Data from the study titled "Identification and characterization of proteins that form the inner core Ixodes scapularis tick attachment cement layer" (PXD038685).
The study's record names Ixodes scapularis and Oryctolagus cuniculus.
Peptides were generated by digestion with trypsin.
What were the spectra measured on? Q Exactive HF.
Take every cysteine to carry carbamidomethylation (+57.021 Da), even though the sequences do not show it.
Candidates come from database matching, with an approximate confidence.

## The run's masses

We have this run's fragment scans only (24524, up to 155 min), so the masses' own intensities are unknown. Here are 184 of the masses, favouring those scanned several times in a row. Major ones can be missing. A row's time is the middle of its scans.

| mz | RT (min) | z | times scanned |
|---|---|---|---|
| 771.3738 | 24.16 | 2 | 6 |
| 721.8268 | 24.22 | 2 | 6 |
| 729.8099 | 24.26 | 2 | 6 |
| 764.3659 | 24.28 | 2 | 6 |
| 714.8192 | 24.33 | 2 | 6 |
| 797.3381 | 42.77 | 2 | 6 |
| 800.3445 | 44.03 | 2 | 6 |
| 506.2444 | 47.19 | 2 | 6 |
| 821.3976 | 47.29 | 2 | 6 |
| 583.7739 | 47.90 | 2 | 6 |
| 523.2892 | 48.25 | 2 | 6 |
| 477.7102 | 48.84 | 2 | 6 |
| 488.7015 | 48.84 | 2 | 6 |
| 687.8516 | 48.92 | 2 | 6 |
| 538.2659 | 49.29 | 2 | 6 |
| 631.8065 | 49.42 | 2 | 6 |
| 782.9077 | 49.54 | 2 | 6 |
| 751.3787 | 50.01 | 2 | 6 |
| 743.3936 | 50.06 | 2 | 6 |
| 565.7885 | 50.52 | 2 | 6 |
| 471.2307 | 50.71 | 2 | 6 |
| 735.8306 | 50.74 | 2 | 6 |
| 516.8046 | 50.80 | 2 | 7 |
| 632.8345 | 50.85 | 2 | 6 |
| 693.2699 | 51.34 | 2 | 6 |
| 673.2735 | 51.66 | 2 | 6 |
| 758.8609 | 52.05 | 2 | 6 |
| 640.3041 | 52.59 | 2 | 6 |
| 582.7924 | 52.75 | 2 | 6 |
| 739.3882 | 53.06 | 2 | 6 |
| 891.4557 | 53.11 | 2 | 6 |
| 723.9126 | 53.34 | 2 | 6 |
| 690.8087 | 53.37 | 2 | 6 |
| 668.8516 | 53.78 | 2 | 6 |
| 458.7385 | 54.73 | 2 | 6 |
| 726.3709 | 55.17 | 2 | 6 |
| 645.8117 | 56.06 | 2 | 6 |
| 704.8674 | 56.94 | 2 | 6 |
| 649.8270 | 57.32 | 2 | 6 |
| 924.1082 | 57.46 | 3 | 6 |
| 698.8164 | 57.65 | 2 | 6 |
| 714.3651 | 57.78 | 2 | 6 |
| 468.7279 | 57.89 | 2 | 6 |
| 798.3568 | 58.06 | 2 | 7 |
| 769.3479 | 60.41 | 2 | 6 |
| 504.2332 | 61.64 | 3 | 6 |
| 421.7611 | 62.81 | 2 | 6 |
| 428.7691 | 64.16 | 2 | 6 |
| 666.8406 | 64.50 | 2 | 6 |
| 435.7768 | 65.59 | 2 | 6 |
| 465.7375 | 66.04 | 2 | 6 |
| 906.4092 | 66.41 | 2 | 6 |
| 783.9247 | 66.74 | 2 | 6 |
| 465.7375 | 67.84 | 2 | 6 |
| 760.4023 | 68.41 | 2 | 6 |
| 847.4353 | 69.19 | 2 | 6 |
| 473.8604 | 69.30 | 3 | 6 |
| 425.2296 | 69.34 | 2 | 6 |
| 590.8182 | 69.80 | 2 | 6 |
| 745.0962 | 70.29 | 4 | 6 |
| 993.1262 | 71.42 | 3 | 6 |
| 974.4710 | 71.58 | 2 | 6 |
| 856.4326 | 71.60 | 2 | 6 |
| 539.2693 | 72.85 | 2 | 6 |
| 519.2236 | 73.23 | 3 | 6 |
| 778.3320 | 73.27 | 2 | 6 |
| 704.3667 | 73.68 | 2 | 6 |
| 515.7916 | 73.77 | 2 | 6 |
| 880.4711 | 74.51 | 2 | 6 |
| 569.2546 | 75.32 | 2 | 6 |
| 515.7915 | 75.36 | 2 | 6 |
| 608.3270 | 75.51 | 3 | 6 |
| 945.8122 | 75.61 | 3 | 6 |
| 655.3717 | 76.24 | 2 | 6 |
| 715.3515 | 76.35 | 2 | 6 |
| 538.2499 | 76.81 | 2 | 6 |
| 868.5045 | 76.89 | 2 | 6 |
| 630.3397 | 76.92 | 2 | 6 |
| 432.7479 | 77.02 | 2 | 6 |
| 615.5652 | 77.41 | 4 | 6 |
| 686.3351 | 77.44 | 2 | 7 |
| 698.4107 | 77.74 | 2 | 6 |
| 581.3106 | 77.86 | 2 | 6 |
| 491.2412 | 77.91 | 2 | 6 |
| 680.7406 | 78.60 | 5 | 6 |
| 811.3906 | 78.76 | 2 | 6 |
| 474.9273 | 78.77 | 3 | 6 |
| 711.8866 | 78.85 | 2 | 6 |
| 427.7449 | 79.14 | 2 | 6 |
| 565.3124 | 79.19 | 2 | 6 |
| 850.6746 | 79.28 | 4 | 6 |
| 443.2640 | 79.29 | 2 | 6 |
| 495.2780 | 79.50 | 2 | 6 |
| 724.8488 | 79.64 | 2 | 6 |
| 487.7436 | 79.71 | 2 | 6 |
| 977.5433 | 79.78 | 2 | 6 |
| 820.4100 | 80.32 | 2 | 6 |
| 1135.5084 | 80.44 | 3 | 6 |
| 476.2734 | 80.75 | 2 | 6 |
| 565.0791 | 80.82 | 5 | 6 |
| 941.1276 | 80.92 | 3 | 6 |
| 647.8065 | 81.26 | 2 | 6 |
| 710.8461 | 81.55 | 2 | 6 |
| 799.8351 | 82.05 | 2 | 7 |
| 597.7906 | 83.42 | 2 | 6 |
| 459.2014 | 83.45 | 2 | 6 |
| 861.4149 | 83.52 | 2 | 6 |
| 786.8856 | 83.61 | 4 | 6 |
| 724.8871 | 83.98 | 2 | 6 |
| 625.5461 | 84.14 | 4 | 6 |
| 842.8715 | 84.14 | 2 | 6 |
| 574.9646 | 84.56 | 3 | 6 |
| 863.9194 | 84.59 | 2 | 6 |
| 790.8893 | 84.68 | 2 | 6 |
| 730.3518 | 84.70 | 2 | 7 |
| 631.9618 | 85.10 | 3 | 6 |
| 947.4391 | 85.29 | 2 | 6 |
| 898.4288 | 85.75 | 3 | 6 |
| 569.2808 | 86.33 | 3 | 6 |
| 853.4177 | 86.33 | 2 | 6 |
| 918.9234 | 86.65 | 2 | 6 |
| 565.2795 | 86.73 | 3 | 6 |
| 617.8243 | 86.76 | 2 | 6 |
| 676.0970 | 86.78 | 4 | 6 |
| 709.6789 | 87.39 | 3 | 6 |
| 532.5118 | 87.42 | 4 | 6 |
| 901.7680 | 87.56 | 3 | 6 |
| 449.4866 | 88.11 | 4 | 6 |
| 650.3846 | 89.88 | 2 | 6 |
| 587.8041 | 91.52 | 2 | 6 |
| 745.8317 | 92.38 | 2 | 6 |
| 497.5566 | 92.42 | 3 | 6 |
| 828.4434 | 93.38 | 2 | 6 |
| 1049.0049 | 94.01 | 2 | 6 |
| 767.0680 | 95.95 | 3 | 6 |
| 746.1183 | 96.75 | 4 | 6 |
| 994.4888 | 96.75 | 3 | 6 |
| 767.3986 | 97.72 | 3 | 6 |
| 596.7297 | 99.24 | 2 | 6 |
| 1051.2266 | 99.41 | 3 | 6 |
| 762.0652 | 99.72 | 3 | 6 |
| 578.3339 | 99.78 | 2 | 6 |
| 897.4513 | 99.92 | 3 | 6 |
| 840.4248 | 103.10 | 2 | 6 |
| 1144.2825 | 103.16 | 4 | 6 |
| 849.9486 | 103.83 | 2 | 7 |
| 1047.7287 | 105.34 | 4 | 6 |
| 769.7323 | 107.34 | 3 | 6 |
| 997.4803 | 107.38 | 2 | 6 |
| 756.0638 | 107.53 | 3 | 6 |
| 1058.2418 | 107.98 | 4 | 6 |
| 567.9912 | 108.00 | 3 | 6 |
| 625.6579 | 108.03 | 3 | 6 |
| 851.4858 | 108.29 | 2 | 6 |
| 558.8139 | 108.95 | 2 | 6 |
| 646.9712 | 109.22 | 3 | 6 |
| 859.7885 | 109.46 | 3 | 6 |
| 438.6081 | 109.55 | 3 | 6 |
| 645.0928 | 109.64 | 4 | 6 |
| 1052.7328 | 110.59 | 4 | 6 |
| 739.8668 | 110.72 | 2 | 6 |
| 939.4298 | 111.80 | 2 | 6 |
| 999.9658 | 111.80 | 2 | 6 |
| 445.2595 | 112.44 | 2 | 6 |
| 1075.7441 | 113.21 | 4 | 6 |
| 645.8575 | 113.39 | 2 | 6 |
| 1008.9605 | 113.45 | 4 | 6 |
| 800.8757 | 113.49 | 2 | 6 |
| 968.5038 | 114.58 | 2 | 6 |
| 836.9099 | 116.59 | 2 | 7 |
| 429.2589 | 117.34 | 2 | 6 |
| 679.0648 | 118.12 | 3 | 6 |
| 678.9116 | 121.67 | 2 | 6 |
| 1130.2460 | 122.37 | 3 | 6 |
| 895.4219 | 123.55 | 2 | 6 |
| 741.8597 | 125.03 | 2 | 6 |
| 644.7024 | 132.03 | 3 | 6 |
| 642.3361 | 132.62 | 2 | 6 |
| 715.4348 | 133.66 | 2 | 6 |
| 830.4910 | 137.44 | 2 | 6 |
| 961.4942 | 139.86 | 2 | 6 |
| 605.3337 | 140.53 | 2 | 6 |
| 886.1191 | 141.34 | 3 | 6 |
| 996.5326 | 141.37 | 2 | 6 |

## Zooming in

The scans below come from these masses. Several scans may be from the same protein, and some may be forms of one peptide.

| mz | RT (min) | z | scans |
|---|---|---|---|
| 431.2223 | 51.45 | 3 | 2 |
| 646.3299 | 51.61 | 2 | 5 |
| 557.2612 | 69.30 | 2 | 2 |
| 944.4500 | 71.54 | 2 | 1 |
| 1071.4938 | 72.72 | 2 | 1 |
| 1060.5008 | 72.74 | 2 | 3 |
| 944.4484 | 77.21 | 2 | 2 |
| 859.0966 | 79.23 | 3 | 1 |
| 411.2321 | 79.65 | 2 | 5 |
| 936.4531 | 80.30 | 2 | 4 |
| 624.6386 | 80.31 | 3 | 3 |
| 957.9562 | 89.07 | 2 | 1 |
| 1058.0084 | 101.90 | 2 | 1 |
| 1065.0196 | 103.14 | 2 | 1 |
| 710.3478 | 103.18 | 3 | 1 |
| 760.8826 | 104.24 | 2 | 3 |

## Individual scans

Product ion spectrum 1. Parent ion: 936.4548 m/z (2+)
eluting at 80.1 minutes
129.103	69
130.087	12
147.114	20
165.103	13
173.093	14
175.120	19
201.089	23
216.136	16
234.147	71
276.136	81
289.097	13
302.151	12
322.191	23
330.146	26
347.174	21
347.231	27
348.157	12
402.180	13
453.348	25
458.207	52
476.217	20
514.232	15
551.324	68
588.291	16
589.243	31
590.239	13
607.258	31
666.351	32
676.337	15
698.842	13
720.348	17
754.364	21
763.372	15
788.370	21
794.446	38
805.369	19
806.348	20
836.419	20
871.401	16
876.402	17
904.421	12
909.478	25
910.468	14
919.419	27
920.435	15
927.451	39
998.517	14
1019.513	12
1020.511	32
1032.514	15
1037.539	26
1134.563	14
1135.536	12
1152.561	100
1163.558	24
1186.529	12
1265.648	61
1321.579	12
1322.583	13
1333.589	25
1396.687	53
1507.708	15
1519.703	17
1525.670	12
Peptide call: EAFQMIDQDKDGFISK
Confidence in the match: 99%
Also possible: n/a
Source protein: Putative myosin regulatory light chain (A0A4D5RU30)
Ion assignments: 147.11: y1+ | 234.15: y2+ | 347.23: y3+ | 551.32: y5+ | 666.35: y6+ | 794.45: y7+ | 909.48: y8+ | 1037.54: y9+ | 1152.56: y10+ | 1265.65: y11+ | 1396.69: y12+ | 698.84: y12++ | 836.42: y14++ | 201.09: b2+ | 348.16: b3+ | 476.22: b4+ | 607.26: b5+ | 720.35: b6+ | 1321.58: b11+ | 1525.67: b13+ | 129.10: y1-H2O+ | 130.09: y1-NH3+ | 216.14: y2-H2O+ | 1020.51: y9-NH3+ | 1135.54: y10-NH3+ | 1507.71: y13-NH3+ | 754.36: y13-NH3++ | 330.15: b3-H2O+ | 458.21: b4-H2O+ | 589.24: b5-H2O+ | 173.09: a2+ | 927.45: precursor-H2O++ | 276.14: int(FQ) | 347.17: int(AFQ) | 1322.58: b11+ iso1

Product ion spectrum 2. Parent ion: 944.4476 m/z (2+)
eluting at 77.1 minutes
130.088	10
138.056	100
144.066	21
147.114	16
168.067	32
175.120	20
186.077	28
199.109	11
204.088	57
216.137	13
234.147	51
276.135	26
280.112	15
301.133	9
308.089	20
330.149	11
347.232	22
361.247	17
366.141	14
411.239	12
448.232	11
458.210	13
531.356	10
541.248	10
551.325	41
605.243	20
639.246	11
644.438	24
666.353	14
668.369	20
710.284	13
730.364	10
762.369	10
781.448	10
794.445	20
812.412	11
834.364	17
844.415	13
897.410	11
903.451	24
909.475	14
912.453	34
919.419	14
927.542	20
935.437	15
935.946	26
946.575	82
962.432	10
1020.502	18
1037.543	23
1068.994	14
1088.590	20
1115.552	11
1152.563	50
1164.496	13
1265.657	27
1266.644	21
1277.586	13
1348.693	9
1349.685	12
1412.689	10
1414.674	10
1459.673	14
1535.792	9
Compared with scan 1, this peptide measures about 15.99 Da heavier. Shared peaks include scan 1's y3+, y5+, y6+, y7+, y8+, y9+, y10+ and y11+. Moved by the same mass, divided by the ion's charge: that scan's y12+ to 1412.69, y14++ to 844.42.
Peptide call: EAFQM(ox)IDQDKDGFISK
Confidence in the match: 99%
Also possible: n/a
Source protein: Putative myosin regulatory light chain (A0A4D5RU30)
Ion assignments: 147.11: y1+ | 234.15: y2+ | 347.23: y3+ | 551.33: y5+ | 666.35: y6+ | 794.45: y7+ | 909.48: y8+ | 1037.54: y9+ | 1152.56: y10+ | 1265.66: y11+ | 1412.69: y12+ | 844.42: y14++ | 130.09: y1-NH3+ | 216.14: y2-H2O+ | 1020.50: y9-NH3+ | 1348.69: y12-CH4SO+ | 762.37: y13-NH3++ | 812.41: y14-CH4SO++ | 330.15: b3-H2O+ | 458.21: b4-H2O+ | 605.24: b5-H2O+ | 912.45: precursor-CH4SO++ | 935.44: precursor-H2O++ | 935.95: precursor-NH3++

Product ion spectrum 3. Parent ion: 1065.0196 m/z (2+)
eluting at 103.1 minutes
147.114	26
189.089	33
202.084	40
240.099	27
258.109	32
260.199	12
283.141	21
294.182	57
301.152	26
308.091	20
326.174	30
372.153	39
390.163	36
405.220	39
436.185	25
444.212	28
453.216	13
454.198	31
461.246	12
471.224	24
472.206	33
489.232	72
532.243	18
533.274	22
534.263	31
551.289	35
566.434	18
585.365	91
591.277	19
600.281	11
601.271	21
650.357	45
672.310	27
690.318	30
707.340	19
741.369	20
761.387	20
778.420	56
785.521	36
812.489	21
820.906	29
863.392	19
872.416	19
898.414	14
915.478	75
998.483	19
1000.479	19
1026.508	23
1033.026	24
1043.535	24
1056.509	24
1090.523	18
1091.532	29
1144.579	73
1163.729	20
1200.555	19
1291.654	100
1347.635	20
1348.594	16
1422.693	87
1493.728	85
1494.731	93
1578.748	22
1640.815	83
Peptide call: STSNVFAMFTQHQVQEFK
Confidence in the match: 99%
Also possible: n/a
Source protein: a variant or close relative of Putative myosin regulatory light chain (A0A4D5RU30)
Ion assignments: 147.11: y1+ | 294.18: y2+ | 551.29: y4+ | 650.36: y5+ | 778.42: y6+ | 915.48: y7+ | 1043.54: y8+ | 1144.58: y9+ | 1291.65: y10+ | 1422.69: y11+ | 1493.73: y12+ | 1640.82: y13+ | 820.91: y13++ | 189.09: b2+ | 390.16: b4+ | 489.23: b5+ | 707.34: b7+ | 1578.75: b14+ | 405.22: y3-H2O+ | 533.27: y4-H2O+ | 534.26: y4-NH3+ | 761.39: y6-NH3+ | 1026.51: y8-NH3+ | 258.11: b3-H2O+ | 372.15: b4-H2O+ | 471.22: b5-H2O+ | 472.21: b5-NH3+ | 690.32: b7-NH3+ | 1056.51: precursor-NH3++ | 202.08: int(SN) | 283.14: int(SNV-H2O) | 301.15: int(SNV) | 1494.73: y12+ iso1

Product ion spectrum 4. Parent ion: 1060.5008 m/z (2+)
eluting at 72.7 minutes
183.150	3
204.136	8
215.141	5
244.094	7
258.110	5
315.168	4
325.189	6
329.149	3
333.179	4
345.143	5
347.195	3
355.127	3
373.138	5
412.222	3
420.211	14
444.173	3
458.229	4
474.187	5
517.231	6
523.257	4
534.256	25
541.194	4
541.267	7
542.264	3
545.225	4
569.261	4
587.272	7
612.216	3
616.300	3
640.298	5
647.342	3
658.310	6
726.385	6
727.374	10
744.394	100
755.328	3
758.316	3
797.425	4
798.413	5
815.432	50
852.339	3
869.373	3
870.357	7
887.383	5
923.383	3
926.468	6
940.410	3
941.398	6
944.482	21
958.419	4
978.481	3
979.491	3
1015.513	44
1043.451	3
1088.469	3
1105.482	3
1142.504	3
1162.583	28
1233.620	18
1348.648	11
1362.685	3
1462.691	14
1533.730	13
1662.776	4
Peptide call: LTDQEANDAFAEAPINSEGK
Confidence in the match: 99%
Also possible: n/a
Source protein: Putative myosin regulatory light chain (A0A4D5RU30)
Ion assignments: 204.14: y2+ | 333.18: y3+ | 420.21: y4+ | 534.26: y5+ | 647.34: y6+ | 744.39: y7+ | 815.43: y8+ | 944.48: y9+ | 1015.51: y10+ | 1162.58: y11+ | 1233.62: y12+ | 1348.65: y13+ | 1462.69: y14+ | 1533.73: y15+ | 1662.78: y16+ | 215.14: b2+ | 458.23: b4+ | 587.27: b5+ | 658.31: b6+ | 887.38: b8+ | 958.42: b9+ | 1105.48: b10+ | 315.17: y3-H2O+ | 517.23: y5-NH3+ | 726.39: y7-H2O+ | 727.37: y7-NH3+ | 797.43: y8-H2O+ | 798.41: y8-NH3+ | 926.47: y9-H2O+ | 569.26: b5-H2O+ | 640.30: b6-H2O+ | 755.33: b7-NH3+ | 869.37: b8-H2O+ | 870.36: b8-NH3+ | 940.41: b9-H2O+ | 941.40: b9-NH3+ | 1088.47: b10-NH3+ | 244.09: int(DQ) | 258.11: int(QE) | 325.19: int(PIN) | 329.15: int(QEA) | 345.14: int(TDQ) | 355.13: int(DQE-H2O) | 373.14: int(DQE) | 412.22: int(PINS) | 444.17: int(DQEA) | 474.19: int(TDQE) | 541.27: int(PINSE)

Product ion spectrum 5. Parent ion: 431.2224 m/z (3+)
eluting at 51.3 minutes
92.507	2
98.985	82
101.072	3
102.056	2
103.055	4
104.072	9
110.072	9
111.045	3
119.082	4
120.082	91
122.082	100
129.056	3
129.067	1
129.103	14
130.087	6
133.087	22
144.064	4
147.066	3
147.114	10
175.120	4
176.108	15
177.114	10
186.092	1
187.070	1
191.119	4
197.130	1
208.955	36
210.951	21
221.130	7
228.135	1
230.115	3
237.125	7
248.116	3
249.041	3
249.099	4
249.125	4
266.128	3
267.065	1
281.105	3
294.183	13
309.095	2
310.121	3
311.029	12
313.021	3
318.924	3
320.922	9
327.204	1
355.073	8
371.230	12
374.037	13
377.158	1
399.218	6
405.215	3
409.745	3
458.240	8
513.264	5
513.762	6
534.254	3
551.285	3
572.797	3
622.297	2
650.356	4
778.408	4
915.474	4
Against scan 3, this peptide measures about 837.38 Da lighter. Shared peaks include scan 3's y1+, y2+, y4+, y5+, y6+ and y7+.
Peptide call: FTQHQVQEFK
Confidence in the match: 99%
Also possible: n/a
Source protein: Putative myosin regulatory light chain (A0A4D5RU30)
Ion assignments: 147.11: y1+ | 294.18: y2+ | 551.29: y4+ | 650.36: y5+ | 778.41: y6+ | 915.47: y7+ | 458.24: y7++ | 572.80: y9++ | 249.13: b2+ | 129.10: y1-H2O+ | 130.09: y1-NH3+ | 405.22: y3-H2O+ | 534.25: y4-NH3+ | 513.26: y8-H2O++ | 513.76: y8-NH3++ | 221.13: a2+ | 101.07: immonium Q | 102.06: immonium E | 110.07: immonium H | 120.08: immonium F

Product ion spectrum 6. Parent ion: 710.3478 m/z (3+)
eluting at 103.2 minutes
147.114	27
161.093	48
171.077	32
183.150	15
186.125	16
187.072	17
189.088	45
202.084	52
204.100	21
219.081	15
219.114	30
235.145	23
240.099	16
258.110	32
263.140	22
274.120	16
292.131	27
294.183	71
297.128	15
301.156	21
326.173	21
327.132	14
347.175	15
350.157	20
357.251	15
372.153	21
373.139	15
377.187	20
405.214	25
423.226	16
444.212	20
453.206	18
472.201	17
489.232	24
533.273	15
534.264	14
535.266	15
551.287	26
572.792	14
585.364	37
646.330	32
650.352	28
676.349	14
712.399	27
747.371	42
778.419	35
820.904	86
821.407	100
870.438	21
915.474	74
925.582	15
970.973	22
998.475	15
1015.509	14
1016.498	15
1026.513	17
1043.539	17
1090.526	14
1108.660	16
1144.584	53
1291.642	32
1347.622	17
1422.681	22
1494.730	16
Same neutral mass as scan 3, at another charge and at about the same time. Recurring here: scan 3's y5+, y6+, y7+, y8+, y9+, y10+, y11+ and y13++.
Peptide call: STSNVFAMFTQHQVQEFK
Confidence in the match: 99%
Also possible: n/a
Source protein: a variant or close relative of Putative myosin regulatory light chain (A0A4D5RU30)
Ion assignments: 147.11: y1+ | 294.18: y2+ | 423.23: y3+ | 551.29: y4+ | 650.35: y5+ | 778.42: y6+ | 915.47: y7+ | 1043.54: y8+ | 1144.58: y9+ | 572.79: y9++ | 1291.64: y10+ | 646.33: y10++ | 1422.68: y11+ | 747.37: y12++ | 820.90: y13++ | 870.44: y14++ | 970.97: y16++ | 189.09: b2+ | 489.23: b5+ | 405.21: y3-H2O+ | 533.27: y4-H2O+ | 534.26: y4-NH3+ | 1026.51: y8-NH3+ | 171.08: b2-H2O+ | 258.11: b3-H2O+ | 372.15: b4-H2O+ | 373.14: b4-NH3+ | 472.20: b5-NH3+ | 161.09: a2+ | 202.08: int(SN) | 219.11: int(FA) | 350.16: int(FAM) | 377.19: int(FTQ) | 821.41: y13++ iso1

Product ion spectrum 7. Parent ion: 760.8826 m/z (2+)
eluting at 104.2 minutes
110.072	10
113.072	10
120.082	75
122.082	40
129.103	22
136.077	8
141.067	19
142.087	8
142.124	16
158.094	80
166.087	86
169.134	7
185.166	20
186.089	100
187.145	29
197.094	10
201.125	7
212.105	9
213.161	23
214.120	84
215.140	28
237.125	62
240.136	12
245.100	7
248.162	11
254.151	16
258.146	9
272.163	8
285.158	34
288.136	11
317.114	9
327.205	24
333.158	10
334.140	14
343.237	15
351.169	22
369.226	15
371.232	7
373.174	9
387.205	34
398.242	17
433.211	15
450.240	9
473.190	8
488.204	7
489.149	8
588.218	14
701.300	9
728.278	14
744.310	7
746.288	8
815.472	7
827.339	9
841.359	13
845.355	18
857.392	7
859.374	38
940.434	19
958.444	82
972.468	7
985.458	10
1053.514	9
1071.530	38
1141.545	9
Peptide call: ITGVDDEEVIVNAF
Confidence in the match: 99%
Also possible: n/a
Source protein: Putative myosin regulatory light chain (A0A4D5RU30)
Ion assignments: 166.09: y1+ | 237.13: y2+ | 351.17: y3+ | 450.24: y4+ | 215.14: b2+ | 272.16: b3+ | 371.23: b4+ | 859.37: b8+ | 958.44: b9+ | 1071.53: b10+ | 333.16: y3-H2O+ | 334.14: y3-NH3+ | 433.21: y4-NH3+ | 254.15: b3-H2O+ | 841.36: b8-H2O+ | 940.43: b9-H2O+ | 1053.51: b10-H2O+ | 187.15: a2+ | 343.24: a4+ | 158.09: int(NA-CO) | 185.17: int(VI-CO) | 186.09: int(NA) | 213.16: int(VI) | 214.12: int(VN) | 240.14: int(TGV-H2O) | 258.15: int(TGV) | 285.16: int(VNA) | 327.21: int(IVN) | 373.17: int(TGVD) | 398.24: int(IVNA) | 473.19: int(DEEV) | 489.15: int(DDEE) | 120.08: immonium F

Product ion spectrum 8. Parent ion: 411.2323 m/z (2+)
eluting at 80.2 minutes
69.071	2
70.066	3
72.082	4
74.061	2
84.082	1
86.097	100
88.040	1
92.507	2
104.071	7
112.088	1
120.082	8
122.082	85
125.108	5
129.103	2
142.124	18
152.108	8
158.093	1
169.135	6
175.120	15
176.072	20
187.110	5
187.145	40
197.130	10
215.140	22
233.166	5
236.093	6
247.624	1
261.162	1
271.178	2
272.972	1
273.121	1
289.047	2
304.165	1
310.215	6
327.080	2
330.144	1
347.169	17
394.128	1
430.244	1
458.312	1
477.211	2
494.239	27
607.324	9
Peptide call: LTIFGDR
Confidence in the match: 95%
Also possible: n/a
Source protein: Putative myosin regulatory light chain (A0A4D5RU30)
Ion assignments: 175.12: y1+ | 347.17: y3+ | 494.24: y4+ | 247.62: y4++ | 607.32: y5+ | 304.17: y5++ | 215.14: b2+ | 158.09: y1-NH3+ | 273.12: y2-NH3+ | 330.14: y3-NH3+ | 477.21: y4-NH3+ | 197.13: b2-H2O+ | 310.22: b3-H2O+ | 187.15: a2+ | 233.17: int(IF-CO) | 261.16: int(IF) | 74.06: immonium T | 86.10: immonium L/I | 88.04: immonium D | 112.09: immonium R-NH3 | 120.08: immonium F

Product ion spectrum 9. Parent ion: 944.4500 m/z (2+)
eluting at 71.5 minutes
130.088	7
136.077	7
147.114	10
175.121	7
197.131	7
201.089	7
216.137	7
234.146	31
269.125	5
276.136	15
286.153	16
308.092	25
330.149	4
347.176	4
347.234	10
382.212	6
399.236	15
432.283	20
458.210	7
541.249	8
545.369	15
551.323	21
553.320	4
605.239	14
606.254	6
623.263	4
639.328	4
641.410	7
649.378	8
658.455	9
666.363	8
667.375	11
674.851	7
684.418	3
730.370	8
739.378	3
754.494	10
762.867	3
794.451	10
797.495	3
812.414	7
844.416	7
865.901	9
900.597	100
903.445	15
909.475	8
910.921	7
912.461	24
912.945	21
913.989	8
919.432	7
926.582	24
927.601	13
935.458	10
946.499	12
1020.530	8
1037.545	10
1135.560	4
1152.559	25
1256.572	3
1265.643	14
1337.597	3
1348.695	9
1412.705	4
The same precursor as scan 2, but 6 min earlier. Shared peaks include scan 2's y6+, y7+, y8+, y9+, y10+, y11+, y12+ and y14++.
Peptide call: EAFQM(ox)IDQDKDGFISK
Confidence in the match: 99%
Also possible: n/a
Source protein: Putative myosin regulatory light chain (A0A4D5RU30)
Ion assignments: 147.11: y1+ | 234.15: y2+ | 347.23: y3+ | 551.32: y5+ | 666.36: y6+ | 794.45: y7+ | 909.48: y8+ | 1037.55: y9+ | 1152.56: y10+ | 1265.64: y11+ | 1412.71: y12+ | 844.42: y14++ | 201.09: b2+ | 623.26: b5+ | 1337.60: b11+ | 130.09: y1-NH3+ | 216.14: y2-H2O+ | 1020.53: y9-NH3+ | 1135.56: y10-NH3+ | 1348.70: y12-CH4SO+ | 812.41: y14-CH4SO++ | 330.15: b3-H2O+ | 458.21: b4-H2O+ | 605.24: b5-H2O+ | 935.46: precursor-H2O++ | 347.18: int(AFQ)

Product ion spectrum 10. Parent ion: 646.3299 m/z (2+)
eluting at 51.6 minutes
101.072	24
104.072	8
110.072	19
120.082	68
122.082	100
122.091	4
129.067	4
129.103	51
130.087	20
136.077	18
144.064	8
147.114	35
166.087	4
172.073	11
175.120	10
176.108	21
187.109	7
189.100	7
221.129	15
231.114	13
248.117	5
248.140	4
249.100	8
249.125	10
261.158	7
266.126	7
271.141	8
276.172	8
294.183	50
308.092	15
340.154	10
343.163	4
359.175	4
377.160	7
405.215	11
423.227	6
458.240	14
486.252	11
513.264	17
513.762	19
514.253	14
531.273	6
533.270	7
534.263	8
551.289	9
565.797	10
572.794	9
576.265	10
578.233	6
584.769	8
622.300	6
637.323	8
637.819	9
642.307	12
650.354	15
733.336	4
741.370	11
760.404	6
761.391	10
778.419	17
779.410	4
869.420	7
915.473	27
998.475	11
Same neutral mass as scan 5, in a different charge state and at about the same time. Recurring here: that scan's y1+, y2+, y4+, y5+, y6+, y7+, y7++ and y9++.
Peptide call: FTQHQVQEFK
Confidence in the match: 99%
Also possible: n/a
Source protein: Putative myosin regulatory light chain (A0A4D5RU30)
Ion assignments: 147.11: y1+ | 294.18: y2+ | 423.23: y3+ | 551.29: y4+ | 650.35: y5+ | 778.42: y6+ | 915.47: y7+ | 458.24: y7++ | 572.79: y9++ | 249.13: b2+ | 642.31: b5+ | 741.37: b6+ | 998.48: b8+ | 129.10: y1-H2O+ | 130.09: y1-NH3+ | 276.17: y2-H2O+ | 405.22: y3-H2O+ | 533.27: y4-H2O+ | 534.26: y4-NH3+ | 760.40: y6-H2O+ | 761.39: y6-NH3+ | 513.26: y8-H2O++ | 513.76: y8-NH3++ | 231.11: b2-H2O+ | 359.18: b3-H2O+ | 221.13: a2+ | 637.32: precursor-H2O++ | 637.82: precursor-NH3++ | 266.13: int(QH) | 101.07: immonium Q | 110.07: immonium H | 120.08: immonium F

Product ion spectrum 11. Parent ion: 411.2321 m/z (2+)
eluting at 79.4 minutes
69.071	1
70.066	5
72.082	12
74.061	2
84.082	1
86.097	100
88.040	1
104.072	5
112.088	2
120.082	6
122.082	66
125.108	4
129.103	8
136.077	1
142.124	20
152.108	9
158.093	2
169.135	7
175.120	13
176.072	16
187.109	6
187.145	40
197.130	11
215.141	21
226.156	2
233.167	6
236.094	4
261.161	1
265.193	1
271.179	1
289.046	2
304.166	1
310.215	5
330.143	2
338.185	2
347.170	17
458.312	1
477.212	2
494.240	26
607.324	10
Same precursor as scan 8. Shared peaks include that scan's b2+, y1+, y3+, y4+, y5+ and y5++.
Peptide call: LTIFGDR
Confidence in the match: 95%
Also possible: n/a
Source protein: Putative myosin regulatory light chain (A0A4D5RU30)
Ion assignments: 175.12: y1+ | 347.17: y3+ | 494.24: y4+ | 607.32: y5+ | 304.17: y5++ | 215.14: b2+ | 158.09: y1-NH3+ | 330.14: y3-NH3+ | 477.21: y4-NH3+ | 197.13: b2-H2O+ | 310.22: b3-H2O+ | 187.15: a2+ | 233.17: int(IF-CO) | 261.16: int(IF) | 74.06: immonium T | 86.10: immonium L/I | 88.04: immonium D | 112.09: immonium R-NH3 | 120.08: immonium F

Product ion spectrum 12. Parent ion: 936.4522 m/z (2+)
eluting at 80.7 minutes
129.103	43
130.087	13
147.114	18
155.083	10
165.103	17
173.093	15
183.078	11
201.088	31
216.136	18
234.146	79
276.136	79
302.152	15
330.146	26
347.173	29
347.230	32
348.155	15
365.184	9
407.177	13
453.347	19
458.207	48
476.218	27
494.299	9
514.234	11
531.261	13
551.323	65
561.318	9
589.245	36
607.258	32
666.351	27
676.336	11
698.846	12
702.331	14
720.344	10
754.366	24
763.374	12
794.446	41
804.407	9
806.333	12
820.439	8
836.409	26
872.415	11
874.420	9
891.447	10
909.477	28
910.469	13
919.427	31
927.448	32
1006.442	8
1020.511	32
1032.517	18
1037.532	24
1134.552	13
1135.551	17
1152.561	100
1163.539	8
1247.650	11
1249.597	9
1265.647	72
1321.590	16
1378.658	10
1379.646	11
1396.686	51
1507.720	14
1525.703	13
Same precursor as scan 1. The peaks in common include scan 1's y7+, y8+, y9+, y10+, y11+, y12+, y12++ and y14++.
Peptide call: EAFQMIDQDKDGFISK
Confidence in the match: 99%
Also possible: n/a
Source protein: Putative myosin regulatory light chain (A0A4D5RU30)
Ion assignments: 147.11: y1+ | 234.15: y2+ | 347.23: y3+ | 494.30: y4+ | 551.32: y5+ | 666.35: y6+ | 794.45: y7+ | 909.48: y8+ | 1037.53: y9+ | 1152.56: y10+ | 1265.65: y11+ | 1396.69: y12+ | 698.85: y12++ | 836.41: y14++ | 201.09: b2+ | 348.16: b3+ | 476.22: b4+ | 607.26: b5+ | 720.34: b6+ | 1321.59: b11+ | 129.10: y1-H2O+ | 130.09: y1-NH3+ | 216.14: y2-H2O+ | 1020.51: y9-NH3+ | 1134.55: y10-H2O+ | 1507.72: y13-NH3+ | 754.37: y13-NH3++ | 183.08: b2-H2O+ | 330.15: b3-H2O+ | 458.21: b4-H2O+ | 589.25: b5-H2O+ | 702.33: b6-H2O+ | 173.09: a2+ | 927.45: precursor-H2O++ | 276.14: int(FQ) | 347.17: int(AFQ) | 407.18: int(FQM) | 1135.55: y10-H2O+ iso1

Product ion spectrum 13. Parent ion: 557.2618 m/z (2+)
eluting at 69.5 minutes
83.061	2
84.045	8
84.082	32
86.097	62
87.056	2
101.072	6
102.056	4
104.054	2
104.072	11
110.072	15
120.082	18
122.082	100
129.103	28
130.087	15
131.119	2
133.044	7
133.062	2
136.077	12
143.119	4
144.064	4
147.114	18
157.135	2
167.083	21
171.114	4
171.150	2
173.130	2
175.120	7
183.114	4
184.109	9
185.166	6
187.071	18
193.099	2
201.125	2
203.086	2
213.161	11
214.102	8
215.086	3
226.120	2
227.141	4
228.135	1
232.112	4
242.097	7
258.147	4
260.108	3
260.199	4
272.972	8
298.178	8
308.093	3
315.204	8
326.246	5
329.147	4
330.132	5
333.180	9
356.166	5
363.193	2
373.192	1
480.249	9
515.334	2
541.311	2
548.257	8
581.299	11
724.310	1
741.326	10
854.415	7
Peptide call: QMLCTFGEK
Confidence in the match: 99%
Also possible: n/a
Source protein: Putative myosin regulatory light chain (A0A4D5RU30)
Ion assignments: 147.11: y1+ | 333.18: y3+ | 480.25: y4+ | 581.30: y5+ | 741.33: y6+ | 854.42: y7+ | 260.11: b2+ | 373.19: b3+ | 129.10: y1-H2O+ | 130.09: y1-NH3+ | 258.15: y2-H2O+ | 242.10: b2-H2O+ | 356.17: b3-NH3+ | 101.07: a1+ | 232.11: a2+ | 548.26: precursor-H2O++ | 84.05: immonium E-H2O | 84.08: immonium K-NH3 | 86.10: immonium L/I | 102.06: immonium E | 104.05: immonium M | 120.08: immonium F | 133.04: immonium C(cam)

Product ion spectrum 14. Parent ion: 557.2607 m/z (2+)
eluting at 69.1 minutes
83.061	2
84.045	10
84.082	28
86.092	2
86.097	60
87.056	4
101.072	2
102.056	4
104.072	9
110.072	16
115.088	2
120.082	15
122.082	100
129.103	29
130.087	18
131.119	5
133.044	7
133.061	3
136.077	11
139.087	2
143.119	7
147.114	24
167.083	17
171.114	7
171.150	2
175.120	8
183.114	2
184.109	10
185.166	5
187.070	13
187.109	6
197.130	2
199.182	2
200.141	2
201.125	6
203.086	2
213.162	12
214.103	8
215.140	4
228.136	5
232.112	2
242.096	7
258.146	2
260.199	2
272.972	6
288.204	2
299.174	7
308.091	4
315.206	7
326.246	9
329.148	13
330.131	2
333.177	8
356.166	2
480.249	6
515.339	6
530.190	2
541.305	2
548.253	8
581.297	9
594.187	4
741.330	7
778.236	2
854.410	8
Same precursor as scan 13 and at about the same time. Shared peaks include that scan's y1+, y3+, y4+, y5+, y6+ and y7+.
Peptide call: QMLCTFGEK
Confidence in the match: 99%
Also possible: n/a
Source protein: Putative myosin regulatory light chain (A0A4D5RU30)
Ion assignments: 147.11: y1+ | 333.18: y3+ | 480.25: y4+ | 581.30: y5+ | 741.33: y6+ | 854.41: y7+ | 129.10: y1-H2O+ | 130.09: y1-NH3+ | 258.15: y2-H2O+ | 242.10: b2-H2O+ | 356.17: b3-NH3+ | 101.07: a1+ | 232.11: a2+ | 548.25: precursor-H2O++ | 84.05: immonium E-H2O | 84.08: immonium K-NH3 | 86.10: immonium L/I | 102.06: immonium E | 120.08: immonium F | 133.04: immonium C(cam)

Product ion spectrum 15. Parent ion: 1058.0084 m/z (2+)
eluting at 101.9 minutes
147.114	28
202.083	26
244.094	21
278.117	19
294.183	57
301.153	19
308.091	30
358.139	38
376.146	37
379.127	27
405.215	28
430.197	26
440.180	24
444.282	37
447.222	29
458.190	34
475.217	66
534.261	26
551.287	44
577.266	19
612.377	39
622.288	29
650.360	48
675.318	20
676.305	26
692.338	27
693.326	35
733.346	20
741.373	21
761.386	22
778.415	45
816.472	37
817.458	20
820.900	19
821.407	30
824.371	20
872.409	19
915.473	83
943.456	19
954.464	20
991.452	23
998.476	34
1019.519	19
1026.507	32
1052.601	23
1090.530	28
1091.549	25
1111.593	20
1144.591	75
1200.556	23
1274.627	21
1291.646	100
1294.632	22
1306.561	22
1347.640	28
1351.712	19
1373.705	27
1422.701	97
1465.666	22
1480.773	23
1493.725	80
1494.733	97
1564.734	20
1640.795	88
Compared with scan 5, the neutral mass is about 823.36 Da heavier. The peaks in common include that scan's y1+, y2+, y4+, y5+, y6+ and y7+.
Peptide call: SSSNVFAMFTQHQVQEFK
Confidence in the match: 99%
Also possible: n/a
Source protein: Putative myosin regulatory light chain (A0A4D5RU30)
Ion assignments: 147.11: y1+ | 294.18: y2+ | 551.29: y4+ | 650.36: y5+ | 778.42: y6+ | 915.47: y7+ | 1144.59: y9+ | 1291.65: y10+ | 1422.70: y11+ | 1493.73: y12+ | 1640.80: y13+ | 820.90: y13++ | 376.15: b4+ | 475.22: b5+ | 622.29: b6+ | 693.33: b7+ | 824.37: b8+ | 1200.56: b11+ | 1465.67: b13+ | 733.35: b13++ | 1564.73: b14+ | 405.22: y3-H2O+ | 534.26: y4-NH3+ | 761.39: y6-NH3+ | 1026.51: y8-NH3+ | 1274.63: y10-NH3+ | 244.09: b3-H2O+ | 358.14: b4-H2O+ | 458.19: b5-NH3+ | 675.32: b7-H2O+ | 676.31: b7-NH3+ | 447.22: a5+ | 202.08: int(SN) | 301.15: int(SNV) | 821.41: y13++ iso1 | 1494.73: y12+ iso1

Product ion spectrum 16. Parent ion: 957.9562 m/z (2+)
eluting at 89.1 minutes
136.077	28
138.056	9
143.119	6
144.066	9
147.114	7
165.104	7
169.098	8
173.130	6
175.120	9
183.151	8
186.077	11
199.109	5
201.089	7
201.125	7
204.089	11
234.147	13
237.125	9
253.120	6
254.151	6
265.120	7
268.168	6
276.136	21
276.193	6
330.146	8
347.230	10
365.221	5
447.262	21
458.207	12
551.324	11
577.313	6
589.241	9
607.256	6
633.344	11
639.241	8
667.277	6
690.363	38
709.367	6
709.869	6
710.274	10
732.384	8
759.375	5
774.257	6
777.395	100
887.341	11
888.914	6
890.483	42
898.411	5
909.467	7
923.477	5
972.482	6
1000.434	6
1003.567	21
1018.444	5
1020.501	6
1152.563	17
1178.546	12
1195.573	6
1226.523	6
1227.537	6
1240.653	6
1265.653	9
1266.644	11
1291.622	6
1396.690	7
Peptide call: unassigned

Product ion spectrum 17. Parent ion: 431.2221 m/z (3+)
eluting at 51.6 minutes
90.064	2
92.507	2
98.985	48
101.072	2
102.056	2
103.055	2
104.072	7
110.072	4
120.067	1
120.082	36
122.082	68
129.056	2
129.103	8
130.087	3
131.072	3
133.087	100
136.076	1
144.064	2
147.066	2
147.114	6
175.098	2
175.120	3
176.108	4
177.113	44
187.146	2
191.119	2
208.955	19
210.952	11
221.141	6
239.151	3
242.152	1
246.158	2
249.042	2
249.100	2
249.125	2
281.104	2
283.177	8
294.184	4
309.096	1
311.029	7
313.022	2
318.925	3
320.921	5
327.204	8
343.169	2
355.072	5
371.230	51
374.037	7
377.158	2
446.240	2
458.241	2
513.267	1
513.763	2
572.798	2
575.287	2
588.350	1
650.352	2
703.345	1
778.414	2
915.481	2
Same neutral mass as scan 10, at another charge and at about the same time. Shared peaks include scan 10's b2+, y1+, y2+, y5+, y6+, y7+, y7++ and y9++.
Peptide call: FTQHQVQEFK
Confidence in the match: 90%
Also possible: n/a
Source protein: Putative myosin regulatory light chain (A0A4D5RU30)
Ion assignments: 147.11: y1+ | 294.18: y2+ | 650.35: y5+ | 778.41: y6+ | 915.48: y7+ | 458.24: y7++ | 572.80: y9++ | 249.13: b2+ | 129.10: y1-H2O+ | 130.09: y1-NH3+ | 513.27: y8-H2O++ | 513.76: y8-NH3++ | 101.07: immonium Q | 102.06: immonium E | 110.07: immonium H | 120.08: immonium F

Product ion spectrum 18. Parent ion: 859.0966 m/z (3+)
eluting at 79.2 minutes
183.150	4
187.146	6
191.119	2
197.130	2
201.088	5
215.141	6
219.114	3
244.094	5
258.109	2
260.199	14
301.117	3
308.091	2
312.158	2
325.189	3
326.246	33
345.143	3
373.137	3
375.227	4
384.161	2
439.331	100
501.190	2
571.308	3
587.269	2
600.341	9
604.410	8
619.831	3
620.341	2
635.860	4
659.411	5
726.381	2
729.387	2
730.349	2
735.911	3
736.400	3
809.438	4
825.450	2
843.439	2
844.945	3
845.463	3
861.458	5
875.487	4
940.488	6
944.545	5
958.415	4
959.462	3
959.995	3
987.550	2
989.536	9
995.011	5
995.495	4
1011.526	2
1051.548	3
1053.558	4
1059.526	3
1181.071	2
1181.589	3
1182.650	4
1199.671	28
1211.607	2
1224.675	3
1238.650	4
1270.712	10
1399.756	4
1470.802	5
Against scan 4, the neutral mass is about 455.28 Da heavier. Shared peaks include that scan's b2+, b5+ and b9+. Shifted by that mass: scan 4's y2+ to 659.41 (y6+ here), y4+ to 875.49 (y8+ here), y5+ to 989.54 (y9+ here), y7+ to 1199.67 (y11+ here), y8+ to 1270.71 (y12+ here).
Peptide call: LTDQEANDAFAEAPINSEGKVDLK
Confidence in the match: 99%
Also possible: n/a
Source protein: Putative myosin regulatory light chain (A0A4D5RU30)
Ion assignments: 260.20: y2+ | 375.23: y3+ | 659.41: y6+ | 875.49: y8+ | 989.54: y9+ | 1199.67: y11+ | 600.34: y11++ | 1270.71: y12+ | 635.86: y12++ | 1399.76: y13+ | 1470.80: y14+ | 735.91: y14++ | 809.44: y15++ | 844.95: y16++ | 995.01: y19++ | 1059.53: y20++ | 1181.07: y22++ | 215.14: b2+ | 587.27: b5+ | 958.42: b9+ | 1182.65: y11-NH3+ | 197.13: b2-H2O+ | 312.16: b3-H2O+ | 187.15: a2+ | 301.12: int(AND) | 325.19: int(PIN) | 345.14: int(TDQ) | 373.14: int(DQE)

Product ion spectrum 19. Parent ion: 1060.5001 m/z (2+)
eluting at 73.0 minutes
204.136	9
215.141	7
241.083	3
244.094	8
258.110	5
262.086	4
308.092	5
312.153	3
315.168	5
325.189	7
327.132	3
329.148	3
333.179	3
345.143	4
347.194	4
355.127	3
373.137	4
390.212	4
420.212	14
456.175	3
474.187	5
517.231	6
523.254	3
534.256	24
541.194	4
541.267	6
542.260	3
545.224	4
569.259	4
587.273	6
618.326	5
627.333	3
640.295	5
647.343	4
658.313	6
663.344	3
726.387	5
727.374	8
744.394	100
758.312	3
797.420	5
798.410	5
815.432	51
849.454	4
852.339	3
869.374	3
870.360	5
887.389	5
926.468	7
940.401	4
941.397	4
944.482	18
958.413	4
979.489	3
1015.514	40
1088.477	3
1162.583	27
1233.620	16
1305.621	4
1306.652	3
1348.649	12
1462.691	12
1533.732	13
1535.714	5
Same precursor as scan 4 and at about the same time. The peaks in common include that scan's y8+, y9+, y10+, y11+, y12+, y13+, y14+ and y15+.
Peptide call: LTDQEANDAFAEAPINSEGK
Confidence in the match: 99%
Also possible: n/a
Source protein: Putative myosin regulatory light chain (A0A4D5RU30)
Ion assignments: 204.14: y2+ | 333.18: y3+ | 420.21: y4+ | 534.26: y5+ | 647.34: y6+ | 744.39: y7+ | 815.43: y8+ | 944.48: y9+ | 1015.51: y10+ | 1162.58: y11+ | 1233.62: y12+ | 1348.65: y13+ | 1462.69: y14+ | 1533.73: y15+ | 215.14: b2+ | 587.27: b5+ | 658.31: b6+ | 887.39: b8+ | 958.41: b9+ | 315.17: y3-H2O+ | 517.23: y5-NH3+ | 726.39: y7-H2O+ | 727.37: y7-NH3+ | 797.42: y8-H2O+ | 798.41: y8-NH3+ | 926.47: y9-H2O+ | 569.26: b5-H2O+ | 640.30: b6-H2O+ | 869.37: b8-H2O+ | 870.36: b8-NH3+ | 940.40: b9-H2O+ | 941.40: b9-NH3+ | 244.09: int(DQ) | 258.11: int(QE) | 325.19: int(PIN) | 327.13: int(TDQ-H2O) | 329.15: int(QEA) | 345.14: int(TDQ) | 355.13: int(DQE-H2O) | 373.14: int(DQE) | 474.19: int(TDQE) | 541.27: int(PINSE)

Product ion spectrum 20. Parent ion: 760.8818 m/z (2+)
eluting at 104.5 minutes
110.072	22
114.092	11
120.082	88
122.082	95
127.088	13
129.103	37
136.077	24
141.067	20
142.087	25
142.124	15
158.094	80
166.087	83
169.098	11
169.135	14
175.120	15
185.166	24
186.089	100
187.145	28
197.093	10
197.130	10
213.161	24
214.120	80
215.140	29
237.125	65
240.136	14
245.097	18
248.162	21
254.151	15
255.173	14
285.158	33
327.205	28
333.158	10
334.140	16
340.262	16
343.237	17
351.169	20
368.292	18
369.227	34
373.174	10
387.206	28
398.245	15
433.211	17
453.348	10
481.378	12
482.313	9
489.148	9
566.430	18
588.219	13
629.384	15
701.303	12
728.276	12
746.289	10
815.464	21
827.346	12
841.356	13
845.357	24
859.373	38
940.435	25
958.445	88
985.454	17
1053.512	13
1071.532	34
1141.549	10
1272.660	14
Same precursor as scan 7 and at about the same time. Shared peaks include scan 7's b2+, b8+, b9+, b10+, y1+, y2+ and y3+.
Peptide call: ITGVDDEEVIVNAF
Confidence in the match: 99%
Also possible: n/a
Source protein: Putative myosin regulatory light chain (A0A4D5RU30)
Ion assignments: 166.09: y1+ | 237.13: y2+ | 351.17: y3+ | 215.14: b2+ | 859.37: b8+ | 958.45: b9+ | 1071.53: b10+ | 333.16: y3-H2O+ | 334.14: y3-NH3+ | 433.21: y4-NH3+ | 197.13: b2-H2O+ | 254.15: b3-H2O+ | 841.36: b8-H2O+ | 940.44: b9-H2O+ | 1053.51: b10-H2O+ | 187.15: a2+ | 285.16: int(VNA) | 327.21: int(IVN) | 373.17: int(TGVD) | 398.25: int(IVNA) | 489.15: int(DDEE) | 120.08: immonium F

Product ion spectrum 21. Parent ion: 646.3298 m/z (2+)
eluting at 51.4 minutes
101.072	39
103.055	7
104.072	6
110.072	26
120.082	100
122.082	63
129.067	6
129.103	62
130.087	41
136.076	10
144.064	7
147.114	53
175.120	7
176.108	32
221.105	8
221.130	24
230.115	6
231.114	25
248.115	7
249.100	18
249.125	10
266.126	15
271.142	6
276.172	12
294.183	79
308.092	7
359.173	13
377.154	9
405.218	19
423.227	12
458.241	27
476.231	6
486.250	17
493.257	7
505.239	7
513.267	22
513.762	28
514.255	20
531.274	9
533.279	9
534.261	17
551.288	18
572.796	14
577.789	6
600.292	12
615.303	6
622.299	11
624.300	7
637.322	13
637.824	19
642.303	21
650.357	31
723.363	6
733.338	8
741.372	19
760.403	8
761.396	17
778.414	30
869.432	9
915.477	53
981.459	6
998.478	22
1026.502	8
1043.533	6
Same precursor as scan 10 and at about the same time. Recurring here: scan 10's y2+, y3+, y4+, y5+, y6+, y7+, y7++ and y9++.
Peptide call: FTQHQVQEFK
Confidence in the match: 99%
Also possible: n/a
Source protein: Putative myosin regulatory light chain (A0A4D5RU30)
Ion assignments: 147.11: y1+ | 294.18: y2+ | 423.23: y3+ | 551.29: y4+ | 650.36: y5+ | 778.41: y6+ | 915.48: y7+ | 458.24: y7++ | 1043.53: y8+ | 572.80: y9++ | 249.13: b2+ | 642.30: b5+ | 741.37: b6+ | 869.43: b7+ | 998.48: b8+ | 129.10: y1-H2O+ | 130.09: y1-NH3+ | 276.17: y2-H2O+ | 405.22: y3-H2O+ | 533.28: y4-H2O+ | 534.26: y4-NH3+ | 760.40: y6-H2O+ | 761.40: y6-NH3+ | 1026.50: y8-NH3+ | 513.27: y8-H2O++ | 513.76: y8-NH3++ | 231.11: b2-H2O+ | 359.17: b3-H2O+ | 723.36: b6-H2O+ | 221.13: a2+ | 637.32: precursor-H2O++ | 230.12: int(TQ) | 266.13: int(QH) | 493.26: int(QHQV) | 101.07: immonium Q | 110.07: immonium H | 120.08: immonium F | 637.82: precursor-H2O++ iso1

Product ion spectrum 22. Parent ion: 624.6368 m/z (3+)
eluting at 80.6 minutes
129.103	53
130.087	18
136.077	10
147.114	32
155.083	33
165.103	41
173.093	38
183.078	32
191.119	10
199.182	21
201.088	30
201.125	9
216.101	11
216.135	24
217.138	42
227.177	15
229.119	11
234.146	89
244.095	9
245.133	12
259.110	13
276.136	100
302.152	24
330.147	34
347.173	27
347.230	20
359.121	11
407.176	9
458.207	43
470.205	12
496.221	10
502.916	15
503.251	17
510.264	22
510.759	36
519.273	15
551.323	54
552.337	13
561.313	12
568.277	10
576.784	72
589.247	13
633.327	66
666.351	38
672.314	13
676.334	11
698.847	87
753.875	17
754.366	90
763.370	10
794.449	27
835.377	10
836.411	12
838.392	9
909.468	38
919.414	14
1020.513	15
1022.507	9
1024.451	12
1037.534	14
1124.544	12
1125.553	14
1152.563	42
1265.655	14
Same neutral mass as scan 12, in a different charge state and at about the same time. The peaks in common include scan 12's y6+, y7+, y8+, y9+, y10+, y11+, y12++ and y14++.
Peptide call: EAFQMIDQDKDGFISK
Confidence in the match: 99%
Also possible: n/a
Source protein: Putative myosin regulatory light chain (A0A4D5RU30)
Ion assignments: 147.11: y1+ | 234.15: y2+ | 347.23: y3+ | 551.32: y5+ | 666.35: y6+ | 794.45: y7+ | 909.47: y8+ | 1037.53: y9+ | 519.27: y9++ | 1152.56: y10+ | 576.78: y10++ | 1265.66: y11+ | 633.33: y11++ | 698.85: y12++ | 836.41: y14++ | 201.09: b2+ | 835.38: b7+ | 129.10: y1-H2O+ | 130.09: y1-NH3+ | 216.14: y2-H2O+ | 1020.51: y9-NH3+ | 510.26: y9-H2O++ | 510.76: y9-NH3++ | 568.28: y10-NH3++ | 753.88: y13-H2O++ | 754.37: y13-NH3++ | 183.08: b2-H2O+ | 330.15: b3-H2O+ | 458.21: b4-H2O+ | 589.25: b5-H2O+ | 173.09: a2+ | 201.13: int(IS) | 216.10: int(DQ-CO) | 217.14: int(MI-CO) | 229.12: int(ID) | 244.10: int(DQ) | 245.13: int(MI) | 276.14: int(FQ) | 347.17: int(AFQ) | 359.12: int(DQD) | 407.18: int(FQM)

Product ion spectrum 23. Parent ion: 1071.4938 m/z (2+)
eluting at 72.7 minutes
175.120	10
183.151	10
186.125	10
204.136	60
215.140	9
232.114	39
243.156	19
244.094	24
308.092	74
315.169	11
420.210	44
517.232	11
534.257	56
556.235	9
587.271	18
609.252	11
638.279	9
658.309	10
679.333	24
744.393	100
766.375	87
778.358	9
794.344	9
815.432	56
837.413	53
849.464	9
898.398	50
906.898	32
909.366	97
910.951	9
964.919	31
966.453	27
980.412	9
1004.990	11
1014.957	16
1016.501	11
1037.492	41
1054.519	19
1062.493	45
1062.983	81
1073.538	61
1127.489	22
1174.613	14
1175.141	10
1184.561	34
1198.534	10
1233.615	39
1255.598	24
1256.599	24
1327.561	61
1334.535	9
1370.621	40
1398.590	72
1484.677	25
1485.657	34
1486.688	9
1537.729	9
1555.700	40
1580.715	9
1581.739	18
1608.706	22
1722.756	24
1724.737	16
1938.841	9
Relative to scan 4, the neutral mass is about 21.99 Da heavier. Recurring here: that scan's b2+, b5+, b6+, y2+, y4+, y5+, y7+ and y8+. Shifted by that mass: scan 4's y9+ to 966.45, y10+ to 1037.49, y11+ to 1184.56, y12+ to 1255.60, y13+ to 1370.62.
Peptide call: LTDQEANDAFAEAPINSEGK + a sodium ion in place of a proton (+21.982 Da) (site open)
Confidence in the match: 90%
Also possible: n/a
Source protein: Putative myosin regulatory light chain (A0A4D5RU30)
Ion assignments: 204.14: y2+ | 420.21: y4+ | 534.26: y5+ | 744.39: y7+ | 815.43: y8+ | 966.45: y9+ | 1037.49: y10+ | 1184.56: y11+ | 1255.60: y12+ | 1370.62: y13+ | 1484.68: y14+ | 1555.70: y15+ | 778.36: y15++ | 906.90: y17++ | 1014.96: y19++ | 215.14: b2+ | 587.27: b5+ | 658.31: b6+ | 1327.56: b12+ | 1398.59: b13+ | 1608.71: b15+ | 1722.76: b16+ | 1938.84: b18+ | 186.13: y2-H2O+ | 315.17: y3-H2O+ | 517.23: y5-NH3+ | 898.40: y17-NH3++ | 1062.49: precursor-H2O++ | 1062.98: precursor-NH3++ | 244.09: int(DQ) | 1256.60: y12+ iso1

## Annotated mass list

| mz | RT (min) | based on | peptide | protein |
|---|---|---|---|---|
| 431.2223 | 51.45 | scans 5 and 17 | FTQHQVQEFK | Putative myosin regulatory light chain (A0A4D5RU30) |
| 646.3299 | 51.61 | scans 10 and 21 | FTQHQVQEFK | Putative myosin regulatory light chain (A0A4D5RU30) |
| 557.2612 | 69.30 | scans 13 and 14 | QMLCTFGEK | Putative myosin regulatory light chain (A0A4D5RU30) |
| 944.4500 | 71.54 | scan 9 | EAFQM(ox)IDQDKDGFISK | Putative myosin regulatory light chain (A0A4D5RU30) |
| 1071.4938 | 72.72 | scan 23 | LTDQEANDAFAEAPINSEGK and a sodium ion in place of a proton (+21.982 Da), position not fixed by the fragments | Putative myosin regulatory light chain (A0A4D5RU30) |
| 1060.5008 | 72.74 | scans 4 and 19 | LTDQEANDAFAEAPINSEGK | Putative myosin regulatory light chain (A0A4D5RU30) |
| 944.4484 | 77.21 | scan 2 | EAFQM(ox)IDQDKDGFISK | Putative myosin regulatory light chain (A0A4D5RU30) |
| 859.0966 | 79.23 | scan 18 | LTDQEANDAFAEAPINSEGKVDLK | Putative myosin regulatory light chain (A0A4D5RU30) |
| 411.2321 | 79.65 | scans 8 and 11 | LTIFGDR | Putative myosin regulatory light chain (A0A4D5RU30) |
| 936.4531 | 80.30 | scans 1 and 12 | EAFQMIDQDKDGFISK | Putative myosin regulatory light chain (A0A4D5RU30) |
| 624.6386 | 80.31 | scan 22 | EAFQMIDQDKDGFISK | Putative myosin regulatory light chain (A0A4D5RU30) |
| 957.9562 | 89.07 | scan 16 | not assigned | - |
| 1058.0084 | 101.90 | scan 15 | SSSNVFAMFTQHQVQEFK | Putative myosin regulatory light chain (A0A4D5RU30) |
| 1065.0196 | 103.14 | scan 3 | STSNVFAMFTQHQVQEFK | a variant or close relative of Putative myosin regulatory light chain (A0A4D5RU30) |
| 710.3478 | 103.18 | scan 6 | STSNVFAMFTQHQVQEFK | a variant or close relative of Putative myosin regulatory light chain (A0A4D5RU30) |
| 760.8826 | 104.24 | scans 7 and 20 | ITGVDDEEVIVNAF | Putative myosin regulatory light chain (A0A4D5RU30) |

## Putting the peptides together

- Scans 1, 2, 3, 4, 5, 6, 7, 8, 9, 10, 11, 12, 13, 14, 15, 17, 18, 19, 20, 21, 22 and 23: 9 peptides of Putative myosin regulatory light chain (A0A4D5RU30) or of its close relatives.